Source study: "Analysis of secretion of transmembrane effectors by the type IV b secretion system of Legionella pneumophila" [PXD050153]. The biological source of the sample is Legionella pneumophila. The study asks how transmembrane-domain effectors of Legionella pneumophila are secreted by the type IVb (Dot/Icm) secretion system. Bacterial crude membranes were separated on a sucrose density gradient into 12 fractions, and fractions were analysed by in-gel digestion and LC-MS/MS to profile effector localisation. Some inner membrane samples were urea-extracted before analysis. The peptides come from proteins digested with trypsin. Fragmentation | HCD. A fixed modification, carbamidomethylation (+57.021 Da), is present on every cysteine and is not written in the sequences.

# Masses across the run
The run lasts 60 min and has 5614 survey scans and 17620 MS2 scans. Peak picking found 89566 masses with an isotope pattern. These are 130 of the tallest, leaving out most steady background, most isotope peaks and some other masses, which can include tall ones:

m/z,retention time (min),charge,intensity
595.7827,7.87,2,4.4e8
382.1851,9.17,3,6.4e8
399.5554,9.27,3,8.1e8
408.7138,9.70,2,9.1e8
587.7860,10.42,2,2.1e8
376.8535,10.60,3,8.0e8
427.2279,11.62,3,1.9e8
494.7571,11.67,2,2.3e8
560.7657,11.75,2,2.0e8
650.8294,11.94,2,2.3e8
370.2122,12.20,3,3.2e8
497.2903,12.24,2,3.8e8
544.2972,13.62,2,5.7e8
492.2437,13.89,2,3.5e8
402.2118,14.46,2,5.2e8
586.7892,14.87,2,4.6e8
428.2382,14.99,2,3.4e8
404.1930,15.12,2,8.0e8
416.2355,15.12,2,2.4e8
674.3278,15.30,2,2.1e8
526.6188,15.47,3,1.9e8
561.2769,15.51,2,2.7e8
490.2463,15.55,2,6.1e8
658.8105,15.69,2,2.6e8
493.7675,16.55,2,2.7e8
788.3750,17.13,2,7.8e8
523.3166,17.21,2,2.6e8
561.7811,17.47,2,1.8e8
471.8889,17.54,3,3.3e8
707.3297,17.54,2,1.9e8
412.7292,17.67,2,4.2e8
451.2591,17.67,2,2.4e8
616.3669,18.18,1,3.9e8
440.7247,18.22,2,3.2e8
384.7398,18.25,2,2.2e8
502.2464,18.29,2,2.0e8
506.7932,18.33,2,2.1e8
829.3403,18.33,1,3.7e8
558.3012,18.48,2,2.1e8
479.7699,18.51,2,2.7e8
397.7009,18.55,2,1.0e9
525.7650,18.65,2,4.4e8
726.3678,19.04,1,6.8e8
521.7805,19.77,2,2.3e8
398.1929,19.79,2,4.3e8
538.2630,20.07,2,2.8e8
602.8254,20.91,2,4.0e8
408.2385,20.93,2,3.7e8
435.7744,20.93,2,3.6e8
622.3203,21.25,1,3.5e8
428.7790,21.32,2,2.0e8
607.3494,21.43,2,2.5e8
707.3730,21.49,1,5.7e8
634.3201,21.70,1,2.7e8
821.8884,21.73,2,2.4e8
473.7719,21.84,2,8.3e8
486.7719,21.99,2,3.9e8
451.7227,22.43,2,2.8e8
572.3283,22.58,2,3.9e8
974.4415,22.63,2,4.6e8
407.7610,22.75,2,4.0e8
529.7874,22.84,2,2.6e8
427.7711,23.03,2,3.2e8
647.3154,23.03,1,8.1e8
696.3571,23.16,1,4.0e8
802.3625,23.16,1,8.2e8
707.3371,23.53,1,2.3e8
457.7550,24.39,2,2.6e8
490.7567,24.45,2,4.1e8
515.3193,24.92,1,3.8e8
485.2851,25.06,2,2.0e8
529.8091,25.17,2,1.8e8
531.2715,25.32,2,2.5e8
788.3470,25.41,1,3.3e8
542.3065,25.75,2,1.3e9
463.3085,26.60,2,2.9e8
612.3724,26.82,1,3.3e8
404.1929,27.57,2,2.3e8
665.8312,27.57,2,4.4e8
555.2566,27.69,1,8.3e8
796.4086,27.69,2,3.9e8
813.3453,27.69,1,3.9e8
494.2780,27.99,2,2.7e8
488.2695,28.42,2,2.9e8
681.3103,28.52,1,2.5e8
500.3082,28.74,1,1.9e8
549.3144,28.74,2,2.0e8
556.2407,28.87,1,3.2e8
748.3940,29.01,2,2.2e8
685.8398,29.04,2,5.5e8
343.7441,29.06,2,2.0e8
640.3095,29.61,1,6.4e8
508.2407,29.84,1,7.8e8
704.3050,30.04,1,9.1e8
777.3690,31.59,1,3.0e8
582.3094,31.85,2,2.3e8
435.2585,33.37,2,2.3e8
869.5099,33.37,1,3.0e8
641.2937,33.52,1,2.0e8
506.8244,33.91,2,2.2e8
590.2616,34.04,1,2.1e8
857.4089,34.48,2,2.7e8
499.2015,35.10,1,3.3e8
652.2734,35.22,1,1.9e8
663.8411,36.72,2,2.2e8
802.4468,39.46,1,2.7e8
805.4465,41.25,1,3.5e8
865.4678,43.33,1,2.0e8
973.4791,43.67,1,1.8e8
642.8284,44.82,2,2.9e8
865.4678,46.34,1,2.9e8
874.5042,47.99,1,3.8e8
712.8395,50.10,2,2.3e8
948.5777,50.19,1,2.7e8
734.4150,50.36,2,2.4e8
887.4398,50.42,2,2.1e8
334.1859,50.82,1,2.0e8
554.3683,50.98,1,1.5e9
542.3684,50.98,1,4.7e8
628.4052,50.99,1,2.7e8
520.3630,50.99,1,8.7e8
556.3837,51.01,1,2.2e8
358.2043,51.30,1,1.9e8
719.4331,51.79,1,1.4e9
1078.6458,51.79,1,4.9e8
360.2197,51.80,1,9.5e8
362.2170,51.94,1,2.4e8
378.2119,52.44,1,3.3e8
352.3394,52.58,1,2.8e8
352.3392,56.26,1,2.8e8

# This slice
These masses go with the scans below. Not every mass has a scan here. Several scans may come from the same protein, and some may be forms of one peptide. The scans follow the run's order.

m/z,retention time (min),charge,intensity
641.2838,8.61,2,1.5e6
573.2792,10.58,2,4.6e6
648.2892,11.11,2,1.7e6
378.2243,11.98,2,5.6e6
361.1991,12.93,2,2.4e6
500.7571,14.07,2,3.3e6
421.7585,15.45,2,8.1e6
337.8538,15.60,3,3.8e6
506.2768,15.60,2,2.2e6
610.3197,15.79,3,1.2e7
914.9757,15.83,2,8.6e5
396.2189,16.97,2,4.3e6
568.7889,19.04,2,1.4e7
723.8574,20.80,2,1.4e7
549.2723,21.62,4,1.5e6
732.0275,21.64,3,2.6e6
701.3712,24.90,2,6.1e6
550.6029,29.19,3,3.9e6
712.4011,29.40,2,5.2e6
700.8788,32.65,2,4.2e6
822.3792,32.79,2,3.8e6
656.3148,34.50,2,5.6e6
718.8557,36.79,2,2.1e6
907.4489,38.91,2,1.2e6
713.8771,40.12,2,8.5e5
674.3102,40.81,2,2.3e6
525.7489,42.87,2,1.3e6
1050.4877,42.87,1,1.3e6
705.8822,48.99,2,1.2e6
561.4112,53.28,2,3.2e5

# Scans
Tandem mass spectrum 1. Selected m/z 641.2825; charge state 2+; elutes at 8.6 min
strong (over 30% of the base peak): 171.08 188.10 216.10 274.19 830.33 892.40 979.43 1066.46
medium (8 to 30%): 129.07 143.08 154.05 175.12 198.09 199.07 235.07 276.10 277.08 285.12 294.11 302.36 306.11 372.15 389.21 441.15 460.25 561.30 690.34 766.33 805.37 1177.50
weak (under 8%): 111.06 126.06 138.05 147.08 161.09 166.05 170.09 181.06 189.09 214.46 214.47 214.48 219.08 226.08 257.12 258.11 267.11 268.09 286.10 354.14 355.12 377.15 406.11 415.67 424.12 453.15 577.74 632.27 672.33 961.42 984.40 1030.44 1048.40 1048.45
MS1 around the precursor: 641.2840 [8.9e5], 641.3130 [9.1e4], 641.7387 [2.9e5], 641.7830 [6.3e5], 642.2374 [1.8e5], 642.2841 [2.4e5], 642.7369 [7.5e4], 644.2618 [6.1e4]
Labelled peaks: 1066.46 y10; 274.19 y2; 216.10 b2; 188.10 a2; 979.43 y9; 892.40 y8; 171.08 internal TS-H2O; 805.37 y7; 690.34 y6; 561.30 y5; 175.12 y1; 285.12 b3-H2O; 199.07 b2-NH3; 460.25 y4; 198.09 b2-H2O; 372.15 b4-H2O; 389.21 y3; 1048.45 y10-H2O; 961.42 y9-H2O; 189.09 internal TS; 672.33 y6-H2O; 286.10 b3-NH3; 161.09 internal TS-CO; 632.27 precursor-H2O 2+
Plausible peptides:
1. NTSSSDETADVR [99%]

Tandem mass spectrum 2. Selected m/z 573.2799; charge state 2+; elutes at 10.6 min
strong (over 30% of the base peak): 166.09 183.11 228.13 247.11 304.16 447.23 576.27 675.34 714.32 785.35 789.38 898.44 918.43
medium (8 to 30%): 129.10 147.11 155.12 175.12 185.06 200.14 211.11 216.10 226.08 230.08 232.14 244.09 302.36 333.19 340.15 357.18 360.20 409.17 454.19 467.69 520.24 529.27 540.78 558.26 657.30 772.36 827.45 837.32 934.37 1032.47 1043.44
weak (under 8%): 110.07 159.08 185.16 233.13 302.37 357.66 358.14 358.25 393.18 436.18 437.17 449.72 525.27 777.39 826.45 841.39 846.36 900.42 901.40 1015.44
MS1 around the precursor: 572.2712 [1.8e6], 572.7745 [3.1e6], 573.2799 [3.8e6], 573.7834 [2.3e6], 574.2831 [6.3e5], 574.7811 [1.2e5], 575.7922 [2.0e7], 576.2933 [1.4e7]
Labelled peaks: 576.27 y5; 918.43 y8; 789.38 y7; 228.13 b2; 675.34 y6; 447.23 y4; 211.11 b2-NH3; 175.12 y1; 244.09 internal NQ[+0.9840]; 1032.47 y9; 200.14 a2; 333.19 y3; 558.26 y5-H2O; 357.18 b3; 232.14 y2; 454.19 b4-NH3; 216.10 internal NT; 340.15 b3-NH3; 772.36 y7-NH3; 358.14 internal NQ[+0.9840]N; 901.40 y8-NH3; 900.42 y8-H2O; 159.08 internal TG; 1015.44 y9-NH3
Plausible peptides:
1. LNQ[+0.9840]NVENTGR [99%]

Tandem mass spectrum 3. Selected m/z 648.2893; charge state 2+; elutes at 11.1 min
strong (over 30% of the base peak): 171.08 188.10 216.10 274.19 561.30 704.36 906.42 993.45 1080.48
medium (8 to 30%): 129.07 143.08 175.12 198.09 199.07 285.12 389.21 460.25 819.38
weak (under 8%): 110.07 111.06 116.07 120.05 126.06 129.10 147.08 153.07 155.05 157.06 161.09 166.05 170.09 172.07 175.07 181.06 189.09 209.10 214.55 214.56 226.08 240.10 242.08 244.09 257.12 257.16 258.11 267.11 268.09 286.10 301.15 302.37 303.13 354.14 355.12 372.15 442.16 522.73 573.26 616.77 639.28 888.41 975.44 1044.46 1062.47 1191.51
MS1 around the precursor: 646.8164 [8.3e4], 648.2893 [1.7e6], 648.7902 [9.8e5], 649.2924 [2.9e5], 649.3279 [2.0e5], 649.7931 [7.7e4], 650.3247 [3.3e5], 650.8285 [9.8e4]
Relative to scan 1, this peptide measures about 14.01 Da heavier. Recurring here: scan 1's b2, y1, y2, y3, y4 and y5. Shifted by that mass: scan 1's y6 to 704.36, y7 to 819.38, y8 to 906.42, y9 to 993.45, y10 to 1080.48.
Labelled peaks: 274.19 y2; 1080.48 y10; 216.10 b2; 188.10 a2; 993.45 y9; 906.42 y8; 171.08 internal TS-H2O; 704.36 y6; 561.30 y5; 819.38 y7; 175.12 y1; 285.12 b3-H2O; 460.25 y4; 198.09 b2-H2O; 199.07 b2-NH3; 389.21 y3; 1062.47 y10-H2O; 372.15 b4-H2O; 189.09 internal TS; 175.07 internal SS; 161.09 internal TS-CO; 975.44 y9-H2O; 303.13 b3; 286.10 b3-NH3; 147.08 internal SS-CO; 888.41 y8-H2O; 157.06 internal SS-H2O; 639.28 precursor-H2O 2+; 257.16 y2-NH3
Plausible peptides:
1. NTSSSDE[+14.0157]TADVR [90%]

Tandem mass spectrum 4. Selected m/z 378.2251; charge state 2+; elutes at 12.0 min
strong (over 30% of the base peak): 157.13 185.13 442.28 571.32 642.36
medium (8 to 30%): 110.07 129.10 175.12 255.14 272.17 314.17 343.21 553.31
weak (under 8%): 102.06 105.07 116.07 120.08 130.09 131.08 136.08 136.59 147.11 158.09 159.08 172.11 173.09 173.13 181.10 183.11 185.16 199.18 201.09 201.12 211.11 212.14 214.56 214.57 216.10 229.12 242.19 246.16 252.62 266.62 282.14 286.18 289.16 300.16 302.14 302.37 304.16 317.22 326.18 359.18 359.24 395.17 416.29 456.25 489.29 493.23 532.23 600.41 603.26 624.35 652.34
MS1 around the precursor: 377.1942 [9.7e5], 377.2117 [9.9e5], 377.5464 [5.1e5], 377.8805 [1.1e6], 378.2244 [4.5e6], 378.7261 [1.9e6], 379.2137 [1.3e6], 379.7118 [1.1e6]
Labelled peaks: 571.32 y5; 157.13 a2; 642.36 y6; 442.28 y4; 185.13 b2; 343.21 y3; 272.17 y2; 255.14 y2-NH3; 175.12 y1; 553.31 y5-H2O; 314.17 b3; 201.09 internal AE; 102.06 imm. E; 326.18 y3-NH3; 173.09 internal AE-CO; 201.12 internal EV-CO; 624.35 y6-H2O; 211.11 internal EV-H2O; 282.14 internal AEV-H2O; 300.16 internal AEV; 158.09 y1-NH3; 286.18 a3; 229.12 internal EV
Plausible peptides:
1. LAEVAPR [99%]

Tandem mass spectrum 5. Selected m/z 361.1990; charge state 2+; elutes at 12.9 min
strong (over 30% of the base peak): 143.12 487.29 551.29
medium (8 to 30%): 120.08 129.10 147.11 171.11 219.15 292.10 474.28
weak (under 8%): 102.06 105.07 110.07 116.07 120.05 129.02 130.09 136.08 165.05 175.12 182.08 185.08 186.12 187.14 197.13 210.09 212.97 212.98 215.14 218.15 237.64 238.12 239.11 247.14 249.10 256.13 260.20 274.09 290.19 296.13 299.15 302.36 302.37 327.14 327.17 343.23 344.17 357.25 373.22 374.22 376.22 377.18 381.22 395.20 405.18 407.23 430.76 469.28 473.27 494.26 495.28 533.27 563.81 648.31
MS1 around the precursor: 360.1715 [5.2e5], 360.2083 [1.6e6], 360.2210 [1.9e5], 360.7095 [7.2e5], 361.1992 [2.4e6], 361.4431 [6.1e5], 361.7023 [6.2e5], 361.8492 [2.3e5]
Labelled peaks: 143.12 a2; 551.29 y5; 487.29 y5-CH4SO; 171.11 b2; 147.11 y1; 129.10 y1-H2O; 292.10 internal GSM[+15.9949]; 533.27 y5-H2O; 260.20 y2; 130.09 y1-NH3; 494.26 y4; 274.09 internal GSM[+15.9949]-H2O; 343.23 y3-CH4SO; 405.18 internal LGSM[+15.9949]; 407.23 y3
Plausible peptides:
1. GLGSM[+15.9949]LK [85%]

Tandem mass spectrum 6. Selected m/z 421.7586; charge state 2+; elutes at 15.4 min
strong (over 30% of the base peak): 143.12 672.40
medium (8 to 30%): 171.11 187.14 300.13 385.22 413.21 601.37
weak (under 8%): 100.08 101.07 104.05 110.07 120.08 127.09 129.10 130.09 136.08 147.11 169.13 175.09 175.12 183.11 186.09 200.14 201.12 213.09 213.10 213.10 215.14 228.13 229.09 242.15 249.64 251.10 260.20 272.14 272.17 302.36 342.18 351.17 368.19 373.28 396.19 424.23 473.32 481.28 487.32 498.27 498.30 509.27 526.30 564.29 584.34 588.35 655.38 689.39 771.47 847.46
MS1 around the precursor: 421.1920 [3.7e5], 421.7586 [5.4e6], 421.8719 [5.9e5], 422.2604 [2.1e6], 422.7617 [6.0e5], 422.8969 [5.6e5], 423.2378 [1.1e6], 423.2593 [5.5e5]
Labelled peaks: 143.12 a2; 672.40 y6; 171.11 b2; 413.21 internal ANNI; 300.13 internal ANN; 601.37 y5; 147.11 y1; 260.20 y2; 186.09 internal AN; 129.10 y1-H2O; 130.09 y1-NH3; 487.32 y4; 342.18 internal NNI; 771.47 y7; 655.38 y6-NH3; 373.28 y3; 229.09 internal NN; 228.13 internal NI; 200.14 internal NI-CO; 242.15 b3; 584.34 y5-NH3
Plausible peptides:
1. AVANNIIK [99%]

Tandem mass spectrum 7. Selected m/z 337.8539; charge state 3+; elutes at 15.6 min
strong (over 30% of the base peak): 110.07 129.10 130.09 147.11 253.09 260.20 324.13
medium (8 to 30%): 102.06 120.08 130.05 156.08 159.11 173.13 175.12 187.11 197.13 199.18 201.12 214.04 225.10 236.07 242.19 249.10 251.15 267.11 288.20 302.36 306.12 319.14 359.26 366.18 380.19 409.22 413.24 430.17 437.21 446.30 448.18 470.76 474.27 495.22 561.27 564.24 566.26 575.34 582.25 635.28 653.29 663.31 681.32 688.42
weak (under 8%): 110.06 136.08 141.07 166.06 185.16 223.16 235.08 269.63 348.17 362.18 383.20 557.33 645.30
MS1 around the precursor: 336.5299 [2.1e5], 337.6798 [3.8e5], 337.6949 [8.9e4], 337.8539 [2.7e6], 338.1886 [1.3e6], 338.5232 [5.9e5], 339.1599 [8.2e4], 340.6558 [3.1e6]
Labelled peaks: 147.11 y1; 129.10 y1-H2O; 253.09 internal DH; 260.20 y2; 324.13 b3; 130.09 y1-NH3; 110.07 imm. H; 446.30 y4; 688.42 y6; 159.11 internal SV-CO; 366.18 internal DHL; 380.19 internal HLE; 102.06 imm. E; 437.21 b4; 306.12 b3-H2O; 187.11 internal SV; 495.22 internal DHLE; 575.34 y5; 225.10 internal DH-CO; 635.28 b6-H2O; 653.29 b6; 470.76 y8 2+; 359.26 y3; 251.15 internal HL; 566.26 b5; 409.22 a4; 413.24 y7 2+; 242.19 y2-H2O; 557.33 y5-H2O; 223.16 internal HL-CO; 362.18 internal HLE-H2O
Plausible peptides:
1. ADHLESVIK [99%]

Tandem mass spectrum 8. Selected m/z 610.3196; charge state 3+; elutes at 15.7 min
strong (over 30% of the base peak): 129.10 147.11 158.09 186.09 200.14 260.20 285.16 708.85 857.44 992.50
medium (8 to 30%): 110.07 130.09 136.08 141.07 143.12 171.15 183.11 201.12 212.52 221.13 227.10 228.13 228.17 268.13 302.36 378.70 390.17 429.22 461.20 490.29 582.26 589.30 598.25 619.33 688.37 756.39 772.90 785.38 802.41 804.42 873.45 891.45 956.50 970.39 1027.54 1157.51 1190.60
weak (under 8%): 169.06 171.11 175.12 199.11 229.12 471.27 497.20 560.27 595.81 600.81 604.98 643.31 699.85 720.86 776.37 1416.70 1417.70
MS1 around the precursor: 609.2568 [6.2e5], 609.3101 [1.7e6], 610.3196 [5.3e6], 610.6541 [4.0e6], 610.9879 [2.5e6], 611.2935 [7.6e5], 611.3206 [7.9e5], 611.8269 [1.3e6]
Labelled peaks: 129.10 y1-H2O; 186.09 b2; 285.16 b3; 708.85 y12 2+; 260.20 y2; 147.11 y1; 158.09 a2; 857.44 y7; 756.39 y6; 130.09 y1-NH3; 110.07 imm. H; 873.45 b8; 772.90 y13 2+; 227.10 internal PE; 619.33 y5; 785.38 b14 2+; 429.22 y7 2+; 136.08 imm. Y; 956.50 y8; 378.70 y6 2+; 228.17 internal VK; 490.29 y4; 461.20 internal PEYA; 201.12 internal VT; 1190.60 y10; 802.41 b7; 1027.54 y9; 390.17 internal PEY; 268.13 b3-NH3; 183.11 internal VT-H2O; 143.12 internal AV-CO; 776.37 b14-H2O 2+; 199.11 internal PE-CO; 169.06 b2-NH3; 1417.70 y12 isotope; 1416.70 y12; 699.85 y12-H2O 2+; 595.81 y10 2+; 560.27 internal PEYAV; 171.11 internal AV; 497.20 internal HETE; 720.86 b13 2+
Plausible peptides:
1. NAVKPEYAVTHETEIK [99%]

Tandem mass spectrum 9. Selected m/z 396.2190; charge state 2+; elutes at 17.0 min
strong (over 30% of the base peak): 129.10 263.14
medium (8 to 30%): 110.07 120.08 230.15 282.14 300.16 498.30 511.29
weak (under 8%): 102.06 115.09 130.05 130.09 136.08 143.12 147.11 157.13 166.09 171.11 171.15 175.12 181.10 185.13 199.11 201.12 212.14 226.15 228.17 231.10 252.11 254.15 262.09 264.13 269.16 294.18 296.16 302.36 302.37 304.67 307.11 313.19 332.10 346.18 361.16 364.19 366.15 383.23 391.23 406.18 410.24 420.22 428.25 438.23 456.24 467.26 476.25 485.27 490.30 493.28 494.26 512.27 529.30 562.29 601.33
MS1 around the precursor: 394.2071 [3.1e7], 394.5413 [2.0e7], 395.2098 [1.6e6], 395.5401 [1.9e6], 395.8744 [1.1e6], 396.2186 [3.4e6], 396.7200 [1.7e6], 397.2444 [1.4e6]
Labelled peaks: 263.14 y2; 282.14 internal PTT-H2O; 300.16 internal PTT; 120.08 imm. F; 230.15 b2; 511.29 b5-H2O; 529.30 b5; 364.19 y3; 212.14 b2-H2O; 166.09 y1; 562.29 y5; 428.25 b4; 410.24 b4-H2O; 304.67 b6-H2O 2+; 512.27 b5-NH3; 346.18 y3-H2O
Plausible peptides:
1. TKPTTPF [85%]

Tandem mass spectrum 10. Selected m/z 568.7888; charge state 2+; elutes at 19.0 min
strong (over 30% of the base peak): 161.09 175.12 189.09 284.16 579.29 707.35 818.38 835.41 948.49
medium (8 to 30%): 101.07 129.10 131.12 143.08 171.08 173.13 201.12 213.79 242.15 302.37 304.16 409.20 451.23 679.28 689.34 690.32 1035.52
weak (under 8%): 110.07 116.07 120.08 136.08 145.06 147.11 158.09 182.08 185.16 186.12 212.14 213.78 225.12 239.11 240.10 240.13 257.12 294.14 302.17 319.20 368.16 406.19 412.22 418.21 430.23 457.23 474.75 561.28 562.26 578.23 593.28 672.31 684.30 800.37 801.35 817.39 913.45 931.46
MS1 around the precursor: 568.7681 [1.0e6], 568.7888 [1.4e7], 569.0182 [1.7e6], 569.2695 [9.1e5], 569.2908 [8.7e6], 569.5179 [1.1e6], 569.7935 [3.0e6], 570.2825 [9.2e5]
Labelled peaks: 707.35 y5; 835.41 y6; 948.49 y7; 189.09 b2; 579.29 y4; 284.16 b3-H2O; 175.12 y1; 161.09 a2; 818.38 y6-NH3; 451.23 y3; 242.15 internal LQ; 304.16 y2; 173.13 internal SL-CO; 690.32 y5-NH3; 101.07 imm. Q; 689.34 y5-H2O; 409.20 y6-H2O 2+; 171.08 b2-H2O; 201.12 internal SL; 1035.52 y8; 817.39 y6-H2O; 562.26 y4-NH3; 561.28 y4-H2O; 430.23 b4; 302.17 b3; 257.12 internal QQ; 474.75 y7 2+; 418.21 y6 2+; 120.08 imm. F; 412.22 b4-H2O; 931.46 y7-NH3; 158.09 y1-NH3
Plausible peptides:
1. TSLQQQFER [99%]

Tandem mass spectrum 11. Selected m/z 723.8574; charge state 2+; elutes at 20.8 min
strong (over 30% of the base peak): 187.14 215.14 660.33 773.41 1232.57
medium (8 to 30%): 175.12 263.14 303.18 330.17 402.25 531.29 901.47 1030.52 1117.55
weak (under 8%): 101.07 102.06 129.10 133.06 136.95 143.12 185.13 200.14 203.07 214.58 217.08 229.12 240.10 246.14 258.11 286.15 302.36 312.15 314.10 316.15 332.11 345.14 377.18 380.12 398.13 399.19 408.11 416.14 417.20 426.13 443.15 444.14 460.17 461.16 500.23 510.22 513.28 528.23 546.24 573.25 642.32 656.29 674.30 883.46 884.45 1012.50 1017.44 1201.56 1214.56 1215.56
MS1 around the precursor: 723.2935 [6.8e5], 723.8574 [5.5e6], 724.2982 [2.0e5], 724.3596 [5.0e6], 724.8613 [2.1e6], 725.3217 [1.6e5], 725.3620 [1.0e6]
Labelled peaks: 187.14 a2; 1232.57 y10; 660.33 y5; 773.41 y6; 215.14 b2; 1117.55 y9; 901.47 y7; 531.29 y4; 330.17 b3; 1030.52 y8; 402.25 y3; 175.12 y1; 303.18 y2; 314.10 internal DSE-H2O; 884.45 y7-NH3; 883.46 y7-H2O; 528.23 b5-H2O; 1215.56 y10-NH3; 101.07 imm. Q; 1214.56 y10-H2O; 203.07 internal DS; 229.12 internal LD; 217.08 internal SE; 345.14 internal SEQ; 332.11 internal DSE; 546.24 b5; 656.29 b6-H2O; 399.19 b4-H2O; 312.15 b3-H2O; 460.17 internal DSEQ; 674.30 b6; 258.11 internal EQ; 417.20 b4; 1012.50 y8-H2O; 316.15 internal LDS; 500.23 internal EQLE; 642.32 y5-H2O; 513.28 y4-H2O; 286.15 y2-NH3; 240.10 internal EQ-H2O; 102.06 imm. E
Plausible peptides:
1. TLDSEQLEEVQR [99%]

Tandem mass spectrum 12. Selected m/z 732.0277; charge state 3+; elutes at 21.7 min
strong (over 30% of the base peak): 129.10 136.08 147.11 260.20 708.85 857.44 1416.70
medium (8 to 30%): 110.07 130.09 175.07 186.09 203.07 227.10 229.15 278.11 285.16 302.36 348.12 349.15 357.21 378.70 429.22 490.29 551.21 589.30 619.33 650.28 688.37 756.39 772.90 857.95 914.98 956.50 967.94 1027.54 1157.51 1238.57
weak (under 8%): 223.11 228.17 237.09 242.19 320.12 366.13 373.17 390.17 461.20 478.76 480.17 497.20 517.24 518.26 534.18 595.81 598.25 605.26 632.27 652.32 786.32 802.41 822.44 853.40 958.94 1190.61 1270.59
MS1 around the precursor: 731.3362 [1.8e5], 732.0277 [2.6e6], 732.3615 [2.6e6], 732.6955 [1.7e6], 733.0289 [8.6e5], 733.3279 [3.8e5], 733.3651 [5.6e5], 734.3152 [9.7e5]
Compared with scan 8, the neutral mass is about 365.12 Da heavier. Recurring here: scan 8's y7 2+, y8, y9, y10, y10 2+, y12, y12 2+ and y13 2+. Moved by the same mass, divided by the ion's charge: scan 8's b2 to 551.21 (b5 here), b3 to 650.28 (b6 here), b8 to 1238.57 (b11 here), b14 2+ to 967.94 (b17 2+ here).
Labelled peaks: 136.08 imm. Y; 129.10 y1-H2O; 260.20 y2; 857.44 y7; 708.85 y12 2+; 147.11 y1; 1416.70 y12; 551.21 b5; 756.39 y6; 348.12 b3-H2O; 772.90 y13 2+; 130.09 y1-NH3; 956.50 y8; 914.98 y16 2+; 619.33 y5; 175.07 a2; 110.07 imm. H; 429.22 y7 2+; 278.11 internal YN; 490.29 y4; 285.16 internal NAV; 967.94 b17 2+; 378.70 y6 2+; 349.15 internal YNA; 203.07 b2; 1238.57 b11; 650.28 b6; 227.10 internal PE; 1027.54 y9; 186.09 internal NA; 857.95 y15 2+; 1190.61 y10; 822.44 y14 2+; 534.18 b5-NH3; 461.20 internal PEYA; 390.17 internal PEY; 480.17 b4; 958.94 b17-H2O 2+; 478.76 y8 2+; 518.26 internal KPEY; 595.81 y10 2+; 228.17 internal VK; 497.20 internal HETE; 632.27 b6-H2O; 242.19 y2-H2O; 366.13 b3
Plausible peptides:
1. DSYNAVKPEYAVTHETEIK [99%]

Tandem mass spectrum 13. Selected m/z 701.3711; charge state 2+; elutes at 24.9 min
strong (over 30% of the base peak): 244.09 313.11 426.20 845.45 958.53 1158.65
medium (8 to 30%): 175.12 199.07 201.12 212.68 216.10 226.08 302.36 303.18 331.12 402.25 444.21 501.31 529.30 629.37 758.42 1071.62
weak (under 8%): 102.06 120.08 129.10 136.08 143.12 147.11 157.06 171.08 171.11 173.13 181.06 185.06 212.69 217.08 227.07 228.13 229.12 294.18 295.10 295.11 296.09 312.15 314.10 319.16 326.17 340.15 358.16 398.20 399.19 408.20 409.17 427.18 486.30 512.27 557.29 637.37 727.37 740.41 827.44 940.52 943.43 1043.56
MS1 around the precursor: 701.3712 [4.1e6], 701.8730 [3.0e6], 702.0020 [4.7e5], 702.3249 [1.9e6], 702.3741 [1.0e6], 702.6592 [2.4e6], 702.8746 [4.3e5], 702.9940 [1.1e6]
Labelled peaks: 845.45 y7; 958.53 y8; 244.09 b2; 313.11 b3-H2O; 1158.65 y10; 426.20 b4-H2O; 216.10 a2; 758.42 y6; 1071.62 y9; 331.12 b3; 226.08 b2-H2O; 629.37 y5; 402.25 y3; 529.30 a5; 175.12 y1; 303.18 y2; 444.21 b4; 501.31 y4; 199.07 internal ES-H2O; 201.12 internal SL; 173.13 internal SL-CO; 102.06 imm. E; 557.29 b5; 314.10 b3-NH3; 227.07 b2-NH3; 827.44 y7-H2O; 940.52 y8-H2O; 228.13 internal QV; 427.18 b4-NH3; 217.08 internal ES; 740.41 y6-H2O
Plausible peptides:
1. NESLLSEQVVQR [99%]

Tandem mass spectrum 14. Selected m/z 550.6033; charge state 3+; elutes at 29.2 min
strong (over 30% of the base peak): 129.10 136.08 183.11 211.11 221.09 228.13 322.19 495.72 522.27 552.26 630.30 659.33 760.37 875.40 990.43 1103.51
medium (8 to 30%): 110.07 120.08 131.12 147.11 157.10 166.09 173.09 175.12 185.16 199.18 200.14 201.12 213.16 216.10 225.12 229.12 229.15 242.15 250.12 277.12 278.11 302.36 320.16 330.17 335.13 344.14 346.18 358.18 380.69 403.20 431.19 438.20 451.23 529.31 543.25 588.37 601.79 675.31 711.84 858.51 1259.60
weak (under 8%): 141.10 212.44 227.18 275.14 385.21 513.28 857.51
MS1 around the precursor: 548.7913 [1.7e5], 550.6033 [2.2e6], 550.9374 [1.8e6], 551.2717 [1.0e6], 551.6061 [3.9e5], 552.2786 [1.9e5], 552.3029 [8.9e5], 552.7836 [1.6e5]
Labelled peaks: 228.13 b2; 552.26 y9 2+; 990.43 y8; 1103.51 y9; 136.08 imm. Y; 522.27 y4; 322.19 y2; 211.11 b2-NH3; 630.30 y11 2+; 760.37 y6; 129.10 internal GV-CO; 659.33 y5; 875.40 y7; 221.09 internal YG; 495.72 y8 2+; 175.12 y1; 213.16 internal VL; 320.16 internal YGV; 250.12 internal NY-CO; 431.19 b4-NH3; 185.16 internal VL-CO; 120.08 imm. F; 200.14 a2; 380.69 y6 2+; 711.84 y12 2+; 278.11 internal NY; 451.23 y3; 438.20 y7 2+; 601.79 y10 2+; 330.17 y5 2+; 110.07 imm. H; 335.13 internal NYG; 157.10 internal GV; 277.12 internal EF; 229.12 internal LD; 1259.60 y11; 543.25 y9-H2O 2+; 344.14 internal LDD; 201.12 internal LD-CO; 385.21 internal GVLD
Plausible peptides:
1. LNYGVLDDTHAEFR [99%]

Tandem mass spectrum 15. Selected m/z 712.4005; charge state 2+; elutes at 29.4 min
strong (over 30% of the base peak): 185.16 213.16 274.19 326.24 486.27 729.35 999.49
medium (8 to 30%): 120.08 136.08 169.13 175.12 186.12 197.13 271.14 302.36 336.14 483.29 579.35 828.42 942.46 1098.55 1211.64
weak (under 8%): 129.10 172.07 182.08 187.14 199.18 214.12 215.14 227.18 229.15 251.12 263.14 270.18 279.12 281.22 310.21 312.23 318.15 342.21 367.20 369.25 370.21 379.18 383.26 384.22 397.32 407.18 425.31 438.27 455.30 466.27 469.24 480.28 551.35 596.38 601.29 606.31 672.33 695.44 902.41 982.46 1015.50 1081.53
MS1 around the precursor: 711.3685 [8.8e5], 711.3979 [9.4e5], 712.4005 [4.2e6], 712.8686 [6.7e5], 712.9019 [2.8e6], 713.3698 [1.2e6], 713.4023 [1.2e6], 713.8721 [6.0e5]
Labelled peaks: 213.16 b2; 486.27 y4; 274.19 y2; 729.35 y7; 999.49 y10; 185.16 a2; 326.24 b3; 1098.55 y11; 1211.64 y12; 828.42 y8; 942.46 y9; 186.12 internal NV-CO; 175.12 y1; 271.14 internal VGN; 579.35 b6-NH3; 601.29 y5; 370.21 internal VGNV; 672.33 y6; 384.22 internal LVGN; 270.18 internal LVG; 425.31 b4; 227.18 internal IL; 596.38 b6; 383.26 internal ILVG; 695.44 b7; 397.32 a4; 982.46 y10-NH3; 199.18 internal IL-CO; 214.12 internal NV; 172.07 internal GN; 469.24 y4-NH3; 1081.53 y11-NH3
Plausible peptides:
1. VILVGNVGADPDVR [99%]

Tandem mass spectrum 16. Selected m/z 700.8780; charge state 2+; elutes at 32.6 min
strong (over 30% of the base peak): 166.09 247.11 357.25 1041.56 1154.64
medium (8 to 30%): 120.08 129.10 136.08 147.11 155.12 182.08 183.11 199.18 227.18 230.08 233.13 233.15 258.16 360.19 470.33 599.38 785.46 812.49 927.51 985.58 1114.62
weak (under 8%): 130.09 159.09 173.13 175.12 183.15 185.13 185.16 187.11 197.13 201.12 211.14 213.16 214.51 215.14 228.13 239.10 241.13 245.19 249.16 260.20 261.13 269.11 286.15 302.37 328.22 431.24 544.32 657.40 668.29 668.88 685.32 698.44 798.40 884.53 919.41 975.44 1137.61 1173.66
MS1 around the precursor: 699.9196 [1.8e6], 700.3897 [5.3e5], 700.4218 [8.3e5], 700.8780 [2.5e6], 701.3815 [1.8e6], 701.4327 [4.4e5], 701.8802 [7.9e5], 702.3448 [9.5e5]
Labelled peaks: 357.25 y3; 247.11 b2; 1154.64 y10; 1041.56 y9; 470.33 y4; 147.11 y1; 927.51 y8; 599.38 y5; 129.10 y1-H2O; 183.11 b2-CH4SO; 812.49 y7; 233.13 internal M[+15.9949]L-CO; 360.19 b3; 211.14 internal LP; 668.88 precursor-CH4SO 2+; 183.15 internal LP-CO; 260.20 y2; 1137.61 y10-NH3; 261.13 internal M[+15.9949]L; 130.09 y1-NH3; 228.13 internal LN; 698.44 y6
Plausible peptides:
1. VM[+15.9949]LNDNVELPLK [99%]

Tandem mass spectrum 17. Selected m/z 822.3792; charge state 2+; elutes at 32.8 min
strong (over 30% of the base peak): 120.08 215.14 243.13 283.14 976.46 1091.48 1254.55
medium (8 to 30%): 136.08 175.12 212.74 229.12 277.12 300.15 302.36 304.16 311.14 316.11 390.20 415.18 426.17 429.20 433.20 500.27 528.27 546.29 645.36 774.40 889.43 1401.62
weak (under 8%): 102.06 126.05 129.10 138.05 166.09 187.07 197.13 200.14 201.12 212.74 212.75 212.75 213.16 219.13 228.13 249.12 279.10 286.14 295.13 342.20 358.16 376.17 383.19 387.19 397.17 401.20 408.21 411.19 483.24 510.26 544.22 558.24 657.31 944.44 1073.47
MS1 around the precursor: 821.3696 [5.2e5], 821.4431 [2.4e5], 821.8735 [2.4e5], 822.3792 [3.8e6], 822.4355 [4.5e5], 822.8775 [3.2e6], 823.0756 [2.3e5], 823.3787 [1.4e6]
Labelled peaks: 243.13 b2; 1091.48 y9; 215.14 a2; 120.08 imm. F; 1254.55 y10; 976.46 y8; 283.14 internal FY-CO; 1401.62 y11; 390.20 b3; 136.08 imm. Y; 546.29 y4; 774.40 y6; 433.20 y3; 304.16 y2; 889.43 y7; 229.12 internal EV; 645.36 y5; 175.12 y1; 426.17 internal FYD; 277.12 internal EF; 311.14 internal FY; 201.12 internal EV-CO; 1073.47 y9-H2O; 279.10 internal YD; 249.12 internal EF-CO; 102.06 imm. E; 213.16 internal VI; 342.20 internal EVI
Plausible peptides:
1. LEFYDSDEVIEER [99%]

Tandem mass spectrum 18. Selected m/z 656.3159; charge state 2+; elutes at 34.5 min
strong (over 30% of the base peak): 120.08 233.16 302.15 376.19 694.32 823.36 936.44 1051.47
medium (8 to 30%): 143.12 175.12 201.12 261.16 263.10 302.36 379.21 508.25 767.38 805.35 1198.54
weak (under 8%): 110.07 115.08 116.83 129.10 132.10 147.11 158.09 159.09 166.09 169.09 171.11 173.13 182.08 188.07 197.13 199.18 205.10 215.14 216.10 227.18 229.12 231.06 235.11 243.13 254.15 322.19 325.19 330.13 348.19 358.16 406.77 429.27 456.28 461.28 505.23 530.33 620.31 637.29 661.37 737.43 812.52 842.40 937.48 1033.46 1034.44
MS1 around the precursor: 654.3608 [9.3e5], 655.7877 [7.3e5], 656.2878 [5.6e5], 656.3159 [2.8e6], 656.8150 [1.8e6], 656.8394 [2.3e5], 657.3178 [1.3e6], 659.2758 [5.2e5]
Labelled peaks: 1051.47 y9; 233.16 a2; 823.36 y7; 376.19 b3; 694.32 y6; 120.08 imm. F; 936.44 y8; 261.16 b2; 1198.54 y10; 379.21 y3; 201.12 internal DI-CO; 508.25 y4; 175.12 y1; 263.10 internal FD; 805.35 y7-H2O; 205.10 internal GF; 243.13 internal IE; 637.29 y5; 229.12 internal DI; 505.23 internal FDIE; 358.16 internal DIE; 235.11 internal FD-CO; 215.14 internal IE-CO; 1034.44 y9-NH3; 1033.46 y9-H2O; 322.19 y2; 348.19 a3; 158.09 y1-NH3
Plausible peptides:
1. IFDIEGEEGFR [99%]

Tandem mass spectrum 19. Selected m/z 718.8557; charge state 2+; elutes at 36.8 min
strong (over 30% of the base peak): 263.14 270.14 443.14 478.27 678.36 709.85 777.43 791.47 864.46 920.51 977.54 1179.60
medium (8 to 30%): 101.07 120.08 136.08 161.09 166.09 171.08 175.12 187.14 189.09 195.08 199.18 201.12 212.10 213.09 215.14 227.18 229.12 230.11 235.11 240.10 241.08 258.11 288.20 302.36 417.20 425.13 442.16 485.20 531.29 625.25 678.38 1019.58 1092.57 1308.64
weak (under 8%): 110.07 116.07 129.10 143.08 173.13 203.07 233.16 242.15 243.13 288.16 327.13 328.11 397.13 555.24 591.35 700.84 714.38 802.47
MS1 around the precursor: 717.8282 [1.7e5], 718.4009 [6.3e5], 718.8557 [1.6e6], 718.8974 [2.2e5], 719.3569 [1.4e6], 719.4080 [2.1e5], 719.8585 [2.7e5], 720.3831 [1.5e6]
Labelled peaks: 864.46 y7; 678.36 y5; 1179.60 y10; 709.85 precursor-H2O 2+; 443.14 b4-NH3; 777.43 y6; 977.54 y8; 120.08 imm. F; 288.20 y2; 229.12 internal DL; 442.16 b4-H2O; 241.08 b2-NH3; 230.11 a2; 258.11 b2; 531.29 y4; 201.12 internal LS; 175.12 y1; 240.10 b2-H2O; 101.07 a1; 1092.57 y9; 215.14 internal EL-CO; 1308.64 y11; 203.07 internal SD; 173.13 internal LS-CO; 328.11 b3-NH3; 555.24 b5-H2O; 327.13 b3-H2O; 243.13 internal EL
Plausible peptides:
1. QESDLSVFNELR [99%]

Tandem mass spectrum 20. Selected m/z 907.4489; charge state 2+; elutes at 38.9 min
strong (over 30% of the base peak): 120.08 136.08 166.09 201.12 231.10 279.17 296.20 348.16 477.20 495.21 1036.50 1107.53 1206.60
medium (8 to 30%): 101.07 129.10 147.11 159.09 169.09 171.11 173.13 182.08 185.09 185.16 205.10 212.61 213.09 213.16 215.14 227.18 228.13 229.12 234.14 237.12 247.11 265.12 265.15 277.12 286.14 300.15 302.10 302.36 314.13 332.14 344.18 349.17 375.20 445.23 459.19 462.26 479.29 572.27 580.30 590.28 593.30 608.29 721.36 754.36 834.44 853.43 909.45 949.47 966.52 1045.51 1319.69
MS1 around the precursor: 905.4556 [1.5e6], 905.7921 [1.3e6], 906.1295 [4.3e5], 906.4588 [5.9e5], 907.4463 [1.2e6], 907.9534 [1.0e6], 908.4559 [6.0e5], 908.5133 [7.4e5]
Labelled peaks: 1107.53 y10; 1206.60 y11; 1036.50 y9; 136.08 imm. Y; 495.21 b4; 201.12 internal DI-CO; 477.20 b4-H2O; 231.10 internal TE; 348.16 b3-H2O; 1319.69 y12; 593.30 y5; 344.18 internal TEI; 349.17 y3; 129.10 y1-H2O; 265.12 b2; 234.14 y2; 834.44 y7; 237.12 a2; 949.47 y8; 147.11 y1; 247.11 b2-H2O; 462.26 y4; 580.30 a5; 721.36 y6; 229.12 internal DI; 185.16 internal IV-CO; 101.07 imm. Q; 213.16 internal IV; 590.28 b5-H2O; 445.23 y4-NH3; 332.14 y3-NH3; 171.11 internal VA; 213.09 internal TE-H2O; 608.29 b5
Plausible peptides:
1. YTTEIVASDIQMLDSK [99%]

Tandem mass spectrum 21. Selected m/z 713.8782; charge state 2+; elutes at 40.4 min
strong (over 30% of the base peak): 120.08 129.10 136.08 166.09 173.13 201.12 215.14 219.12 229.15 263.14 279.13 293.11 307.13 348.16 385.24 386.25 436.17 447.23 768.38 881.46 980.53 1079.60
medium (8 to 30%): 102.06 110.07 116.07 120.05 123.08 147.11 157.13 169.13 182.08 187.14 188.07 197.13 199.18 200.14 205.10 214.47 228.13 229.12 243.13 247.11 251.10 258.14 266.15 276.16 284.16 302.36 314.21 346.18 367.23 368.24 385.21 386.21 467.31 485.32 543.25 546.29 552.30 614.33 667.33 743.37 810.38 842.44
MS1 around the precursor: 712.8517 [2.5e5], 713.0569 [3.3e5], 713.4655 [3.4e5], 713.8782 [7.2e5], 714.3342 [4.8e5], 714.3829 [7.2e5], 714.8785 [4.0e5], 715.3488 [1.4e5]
Labelled peaks: 881.46 y7; 980.53 y8; 348.16 b3; 136.08 imm. Y; 173.13 a2; 1079.60 y9; 768.38 y6; 129.10 y1-H2O; 447.23 b4; 201.12 b2; 552.30 y4; 346.18 internal M[+15.9949]VV; 314.21 internal VLT; 147.11 y1; 276.16 y2; 284.16 b3-CH4SO; 667.33 y5; 258.14 y2-H2O; 546.29 b5; 102.06 imm. E
Plausible peptides:
1. SLM[+15.9949]VVLTDYIEK [99%]

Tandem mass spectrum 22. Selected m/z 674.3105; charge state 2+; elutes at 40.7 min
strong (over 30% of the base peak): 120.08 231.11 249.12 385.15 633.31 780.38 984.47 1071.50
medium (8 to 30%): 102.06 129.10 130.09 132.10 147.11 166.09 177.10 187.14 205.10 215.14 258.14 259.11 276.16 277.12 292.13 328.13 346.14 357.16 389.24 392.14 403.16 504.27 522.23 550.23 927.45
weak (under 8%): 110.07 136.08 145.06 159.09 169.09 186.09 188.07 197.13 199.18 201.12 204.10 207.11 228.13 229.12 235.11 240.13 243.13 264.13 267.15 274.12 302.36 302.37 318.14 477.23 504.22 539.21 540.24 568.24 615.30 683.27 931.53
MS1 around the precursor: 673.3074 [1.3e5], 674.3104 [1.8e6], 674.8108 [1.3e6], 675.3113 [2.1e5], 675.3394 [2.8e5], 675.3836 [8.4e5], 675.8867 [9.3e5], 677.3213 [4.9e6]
Labelled peaks: 120.08 imm. F; 249.12 a2; 780.38 y6; 1071.50 y9; 633.31 y5; 984.47 y8; 504.27 y4; 403.16 b4-H2O; 927.45 y7; 259.11 b2-H2O; 277.12 b2; 147.11 y1; 276.16 y2; 346.14 b3-H2O; 392.14 internal FED; 389.24 y3; 258.14 y2-H2O; 215.14 internal IE-CO; 129.10 y1-H2O; 177.10 internal GF-CO; 130.09 y1-NH3; 292.13 internal FSG; 550.23 b5-H2O; 102.06 a1; 205.10 internal GF; 201.12 internal DI-CO; 229.12 internal DI; 145.06 internal SG; 615.30 y5-H2O; 243.13 internal IE; 539.21 internal FFED; 274.12 internal FSG-H2O; 568.24 b5; 235.11 internal FS; 207.11 internal FS-CO; 540.24 a5
Plausible peptides:
1. EFSGFFEDIEK [99%]

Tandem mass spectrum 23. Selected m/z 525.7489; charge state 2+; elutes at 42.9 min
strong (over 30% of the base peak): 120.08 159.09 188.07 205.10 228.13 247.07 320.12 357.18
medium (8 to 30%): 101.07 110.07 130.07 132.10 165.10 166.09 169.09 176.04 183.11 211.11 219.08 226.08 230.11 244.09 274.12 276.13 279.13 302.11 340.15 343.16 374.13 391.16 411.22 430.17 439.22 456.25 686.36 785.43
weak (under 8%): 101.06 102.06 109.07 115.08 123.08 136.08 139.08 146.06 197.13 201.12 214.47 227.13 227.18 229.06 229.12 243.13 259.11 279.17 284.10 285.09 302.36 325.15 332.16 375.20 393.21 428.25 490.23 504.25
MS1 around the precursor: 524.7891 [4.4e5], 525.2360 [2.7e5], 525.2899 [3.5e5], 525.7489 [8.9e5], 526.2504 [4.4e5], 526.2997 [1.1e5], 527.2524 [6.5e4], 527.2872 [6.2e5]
Labelled peaks: 357.18 b3; 120.08 imm. F; 205.10 y1; 159.09 imm. W; 228.13 b2; 320.12 y2; 343.16 internal NEV; 391.16 internal FQD; 456.25 b4; 302.11 y2-H2O; 211.11 b2-NH3; 340.15 b3-NH3; 430.17 y3-H2O; 439.22 b4-NH3; 101.07 imm. Q; 428.25 a4; 490.23 internal NEVF; 102.06 imm. E; 375.20 internal VFQ; 325.15 internal NEV-H2O; 504.25 internal EVFQ
Plausible peptides:
1. LNEVFQDW [98%]

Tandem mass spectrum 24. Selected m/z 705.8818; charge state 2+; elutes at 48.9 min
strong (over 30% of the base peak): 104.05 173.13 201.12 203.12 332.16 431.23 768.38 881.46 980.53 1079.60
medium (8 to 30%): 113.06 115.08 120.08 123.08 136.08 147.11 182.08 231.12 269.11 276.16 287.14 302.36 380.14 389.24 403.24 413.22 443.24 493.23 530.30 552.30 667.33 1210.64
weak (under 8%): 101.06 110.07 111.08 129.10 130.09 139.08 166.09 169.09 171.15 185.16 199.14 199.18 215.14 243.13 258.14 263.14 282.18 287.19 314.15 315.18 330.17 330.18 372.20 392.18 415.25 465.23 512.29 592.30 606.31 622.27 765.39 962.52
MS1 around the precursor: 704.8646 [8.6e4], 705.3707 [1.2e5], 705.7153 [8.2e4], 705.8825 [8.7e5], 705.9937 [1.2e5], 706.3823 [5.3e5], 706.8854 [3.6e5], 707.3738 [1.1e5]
Against scan 21, the neutral mass is about 15.99 Da lighter. The peaks in common include that scan's y1, y2, y4, y5, y6, y7, y8 and y9. Shifted by that mass: scan 21's b3 to 332.16, b4 to 431.23, b5 to 530.30.
Labelled peaks: 201.12 b2; 980.53 y8; 173.13 a2; 332.16 b3; 881.46 y7; 768.38 y6; 104.05 imm. M; 1079.60 y9; 203.12 internal MV-CO; 431.23 b4; 231.12 internal MV; 552.30 y4; 136.08 imm. Y; 1210.64 y10; 667.33 y5; 403.24 a4; 276.16 y2; 389.24 y3; 493.23 internal LTDY; 530.30 b5; 380.14 internal TDY; 147.11 y1; 413.22 b4-H2O; 330.18 internal MVV; 258.14 y2-H2O; 129.10 y1-H2O; 512.29 b5-H2O; 199.14 internal VV; 215.14 internal LT; 314.15 b3-H2O; 330.17 internal LTD; 171.15 internal VV-CO; 962.52 y8-H2O; 392.18 internal DYI; 130.09 y1-NH3; 243.13 internal IE
Plausible peptides:
1. SLMVVLTDYIEK [99%]

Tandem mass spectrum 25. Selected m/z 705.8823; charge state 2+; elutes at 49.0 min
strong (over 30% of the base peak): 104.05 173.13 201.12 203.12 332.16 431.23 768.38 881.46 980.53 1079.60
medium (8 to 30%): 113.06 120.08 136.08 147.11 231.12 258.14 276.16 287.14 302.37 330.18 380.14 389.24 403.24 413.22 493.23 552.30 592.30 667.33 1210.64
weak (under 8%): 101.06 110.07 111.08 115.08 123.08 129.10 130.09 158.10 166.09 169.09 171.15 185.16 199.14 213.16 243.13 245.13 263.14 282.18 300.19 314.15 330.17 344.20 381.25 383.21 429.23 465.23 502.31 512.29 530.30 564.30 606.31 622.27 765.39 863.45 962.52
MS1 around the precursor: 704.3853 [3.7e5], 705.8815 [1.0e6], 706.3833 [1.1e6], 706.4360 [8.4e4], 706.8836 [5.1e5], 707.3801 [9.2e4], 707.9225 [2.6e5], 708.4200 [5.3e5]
Same precursor as scan 24 and at about the same time. Recurring here: scan 24's y3, y4, y5, y6, y7, y8, y9 and y10.
Labelled peaks: 201.12 b2; 173.13 a2; 980.53 y8; 332.16 b3; 881.46 y7; 768.38 y6; 104.05 imm. M; 1079.60 y9; 203.12 internal MV-CO; 431.23 b4; 231.12 internal MV; 552.30 y4; 1210.64 y10; 667.33 y5; 276.16 y2; 389.24 y3; 493.23 internal LTDY; 403.24 a4; 258.14 y2-H2O; 380.14 internal TDY; 413.22 b4-H2O; 136.08 imm. Y; 147.11 y1; 330.18 internal MVV; 530.30 b5; 129.10 y1-H2O; 314.15 b3-H2O; 171.15 internal VV-CO; 199.14 internal VV; 130.09 y1-NH3; 502.31 a5; 512.29 b5-H2O; 962.52 y8-H2O; 185.16 internal VL-CO; 330.17 internal LTD; 213.16 internal VL; 245.13 internal LM; 863.45 y7-H2O; 429.23 internal VLTD; 344.20 internal LMV; 243.13 internal IE
Plausible peptides:
1. SLMVVLTDYIEK [99%]

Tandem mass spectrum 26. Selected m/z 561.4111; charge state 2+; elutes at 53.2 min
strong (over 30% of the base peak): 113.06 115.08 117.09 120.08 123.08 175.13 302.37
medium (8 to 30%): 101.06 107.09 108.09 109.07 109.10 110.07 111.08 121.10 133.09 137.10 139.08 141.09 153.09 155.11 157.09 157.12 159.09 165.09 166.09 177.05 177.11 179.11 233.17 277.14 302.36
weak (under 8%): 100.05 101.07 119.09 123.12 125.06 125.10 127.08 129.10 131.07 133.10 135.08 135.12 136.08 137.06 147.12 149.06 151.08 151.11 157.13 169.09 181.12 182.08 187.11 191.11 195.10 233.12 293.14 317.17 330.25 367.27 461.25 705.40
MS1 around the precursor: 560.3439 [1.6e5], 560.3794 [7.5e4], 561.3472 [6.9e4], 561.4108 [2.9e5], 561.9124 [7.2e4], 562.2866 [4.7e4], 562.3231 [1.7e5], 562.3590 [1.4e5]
Labelled peaks: -
Plausible peptides: none found

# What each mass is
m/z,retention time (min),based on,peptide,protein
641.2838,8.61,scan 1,NTSSSDETADVR,Lpg2527 family Dot/Icm T4SS effector (A0AAN5PCW8)
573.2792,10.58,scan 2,LNQ[+0.9840]NVENTGR,Lpg2527 family Dot/Icm T4SS effector (A0AAN5PCW8)
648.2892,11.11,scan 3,NTSSSDE[+14.0157]TADVR,Lpg2527 family Dot/Icm T4SS effector (A0AAN5PCW8)
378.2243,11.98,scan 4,LAEVAPR,Lpg2527 family Dot/Icm T4SS effector (A0AAN5PCW8)
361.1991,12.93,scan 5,GLGSM[+15.9949]LK,Lpg2527 family Dot/Icm T4SS effector (A0AAN5PCW8)
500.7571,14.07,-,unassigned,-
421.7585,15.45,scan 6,AVANNIIK,aroK
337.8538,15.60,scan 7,ADHLESVIK,Lpg2527 family Dot/Icm T4SS effector (A0AAN5PCW8)
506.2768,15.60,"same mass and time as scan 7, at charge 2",ADHLESVIK,Lpg2527 family Dot/Icm T4SS effector (A0AAN5PCW8)
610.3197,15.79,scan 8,NAVKPEYAVTHETEIK,Lpg2527 family Dot/Icm T4SS effector (A0AAN5PCW8)
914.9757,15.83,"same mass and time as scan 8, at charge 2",NAVKPEYAVTHETEIK,Lpg2527 family Dot/Icm T4SS effector (A0AAN5PCW8)
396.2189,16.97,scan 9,TKPTTPF,Lpg2527 family Dot/Icm T4SS effector (A0AAN5PCW8)
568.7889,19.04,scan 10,TSLQQQFER,aroK
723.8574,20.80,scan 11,TLDSEQLEEVQR,Lpg2527 family Dot/Icm T4SS effector (A0AAN5PCW8)
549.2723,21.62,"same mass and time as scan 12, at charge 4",DSYNAVKPEYAVTHETEIK,Lpg2527 family Dot/Icm T4SS effector (A0AAN5PCW8)
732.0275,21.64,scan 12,DSYNAVKPEYAVTHETEIK,Lpg2527 family Dot/Icm T4SS effector (A0AAN5PCW8)
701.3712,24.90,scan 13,NESLLSEQVVQR,Lpg2527 family Dot/Icm T4SS effector (A0AAN5PCW8)
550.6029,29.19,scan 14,LNYGVLDDTHAEFR,Lpg2527 family Dot/Icm T4SS effector (A0AAN5PCW8)
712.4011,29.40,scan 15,VILVGNVGADPDVR,ssb
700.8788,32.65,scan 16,VM[+15.9949]LNDNVELPLK,Lpg2527 family Dot/Icm T4SS effector (A0AAN5PCW8)
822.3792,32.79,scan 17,LEFYDSDEVIEER,aroK
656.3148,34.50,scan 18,IFDIEGEEGFR,aroK
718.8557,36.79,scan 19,QESDLSVFNELR,Lpg2527 family Dot/Icm T4SS effector (A0AAN5PCW8)
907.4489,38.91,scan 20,YTTEIVASDIQMLDSK,ssb
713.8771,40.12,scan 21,SLM[+15.9949]VVLTDYIEK,Lpg2527 family Dot/Icm T4SS effector (A0AAN5PCW8)
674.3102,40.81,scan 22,EFSGFFEDIEK,Lpg2527 family Dot/Icm T4SS effector (A0AAN5PCW8)
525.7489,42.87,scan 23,LNEVFQDW,Lpg2527 family Dot/Icm T4SS effector (A0AAN5PCW8)
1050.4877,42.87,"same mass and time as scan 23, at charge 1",LNEVFQDW,Lpg2527 family Dot/Icm T4SS effector (A0AAN5PCW8)
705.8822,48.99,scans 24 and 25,SLMVVLTDYIEK,Lpg2527 family Dot/Icm T4SS effector (A0AAN5PCW8)
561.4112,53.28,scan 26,unassigned,-

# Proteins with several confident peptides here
- Scans 1, 2, 3, 4, 5, 7, 8, 9, 11, 12, 13, 14, 16, 19, 21, 22, 23, 24 and 25: 16 peptides of Lpg2527 family Dot/Icm T4SS effector (C3927_12730, A0AAN5PCW8). These scans cover residues 59-69, 90-108, 127-166, 179-190, 250-256, 266-277, 330-343, 386-395, 403-410, 441-447, 507-518 and 538-549 of its 558 residues.
- Scans 6, 10, 17 and 18: 4 peptides of Shikimate kinase (aroK, Q5ZX01). These scans cover residues 32-44, 52-62, 107-115 and 162-169 of its 175 residues.
- Scans 15 and 20: 2 peptides of Single-stranded DNA-binding protein (ssb, A0AAN5TAB0). These scans cover residues 11-24 and 100-115 of its 162 residues.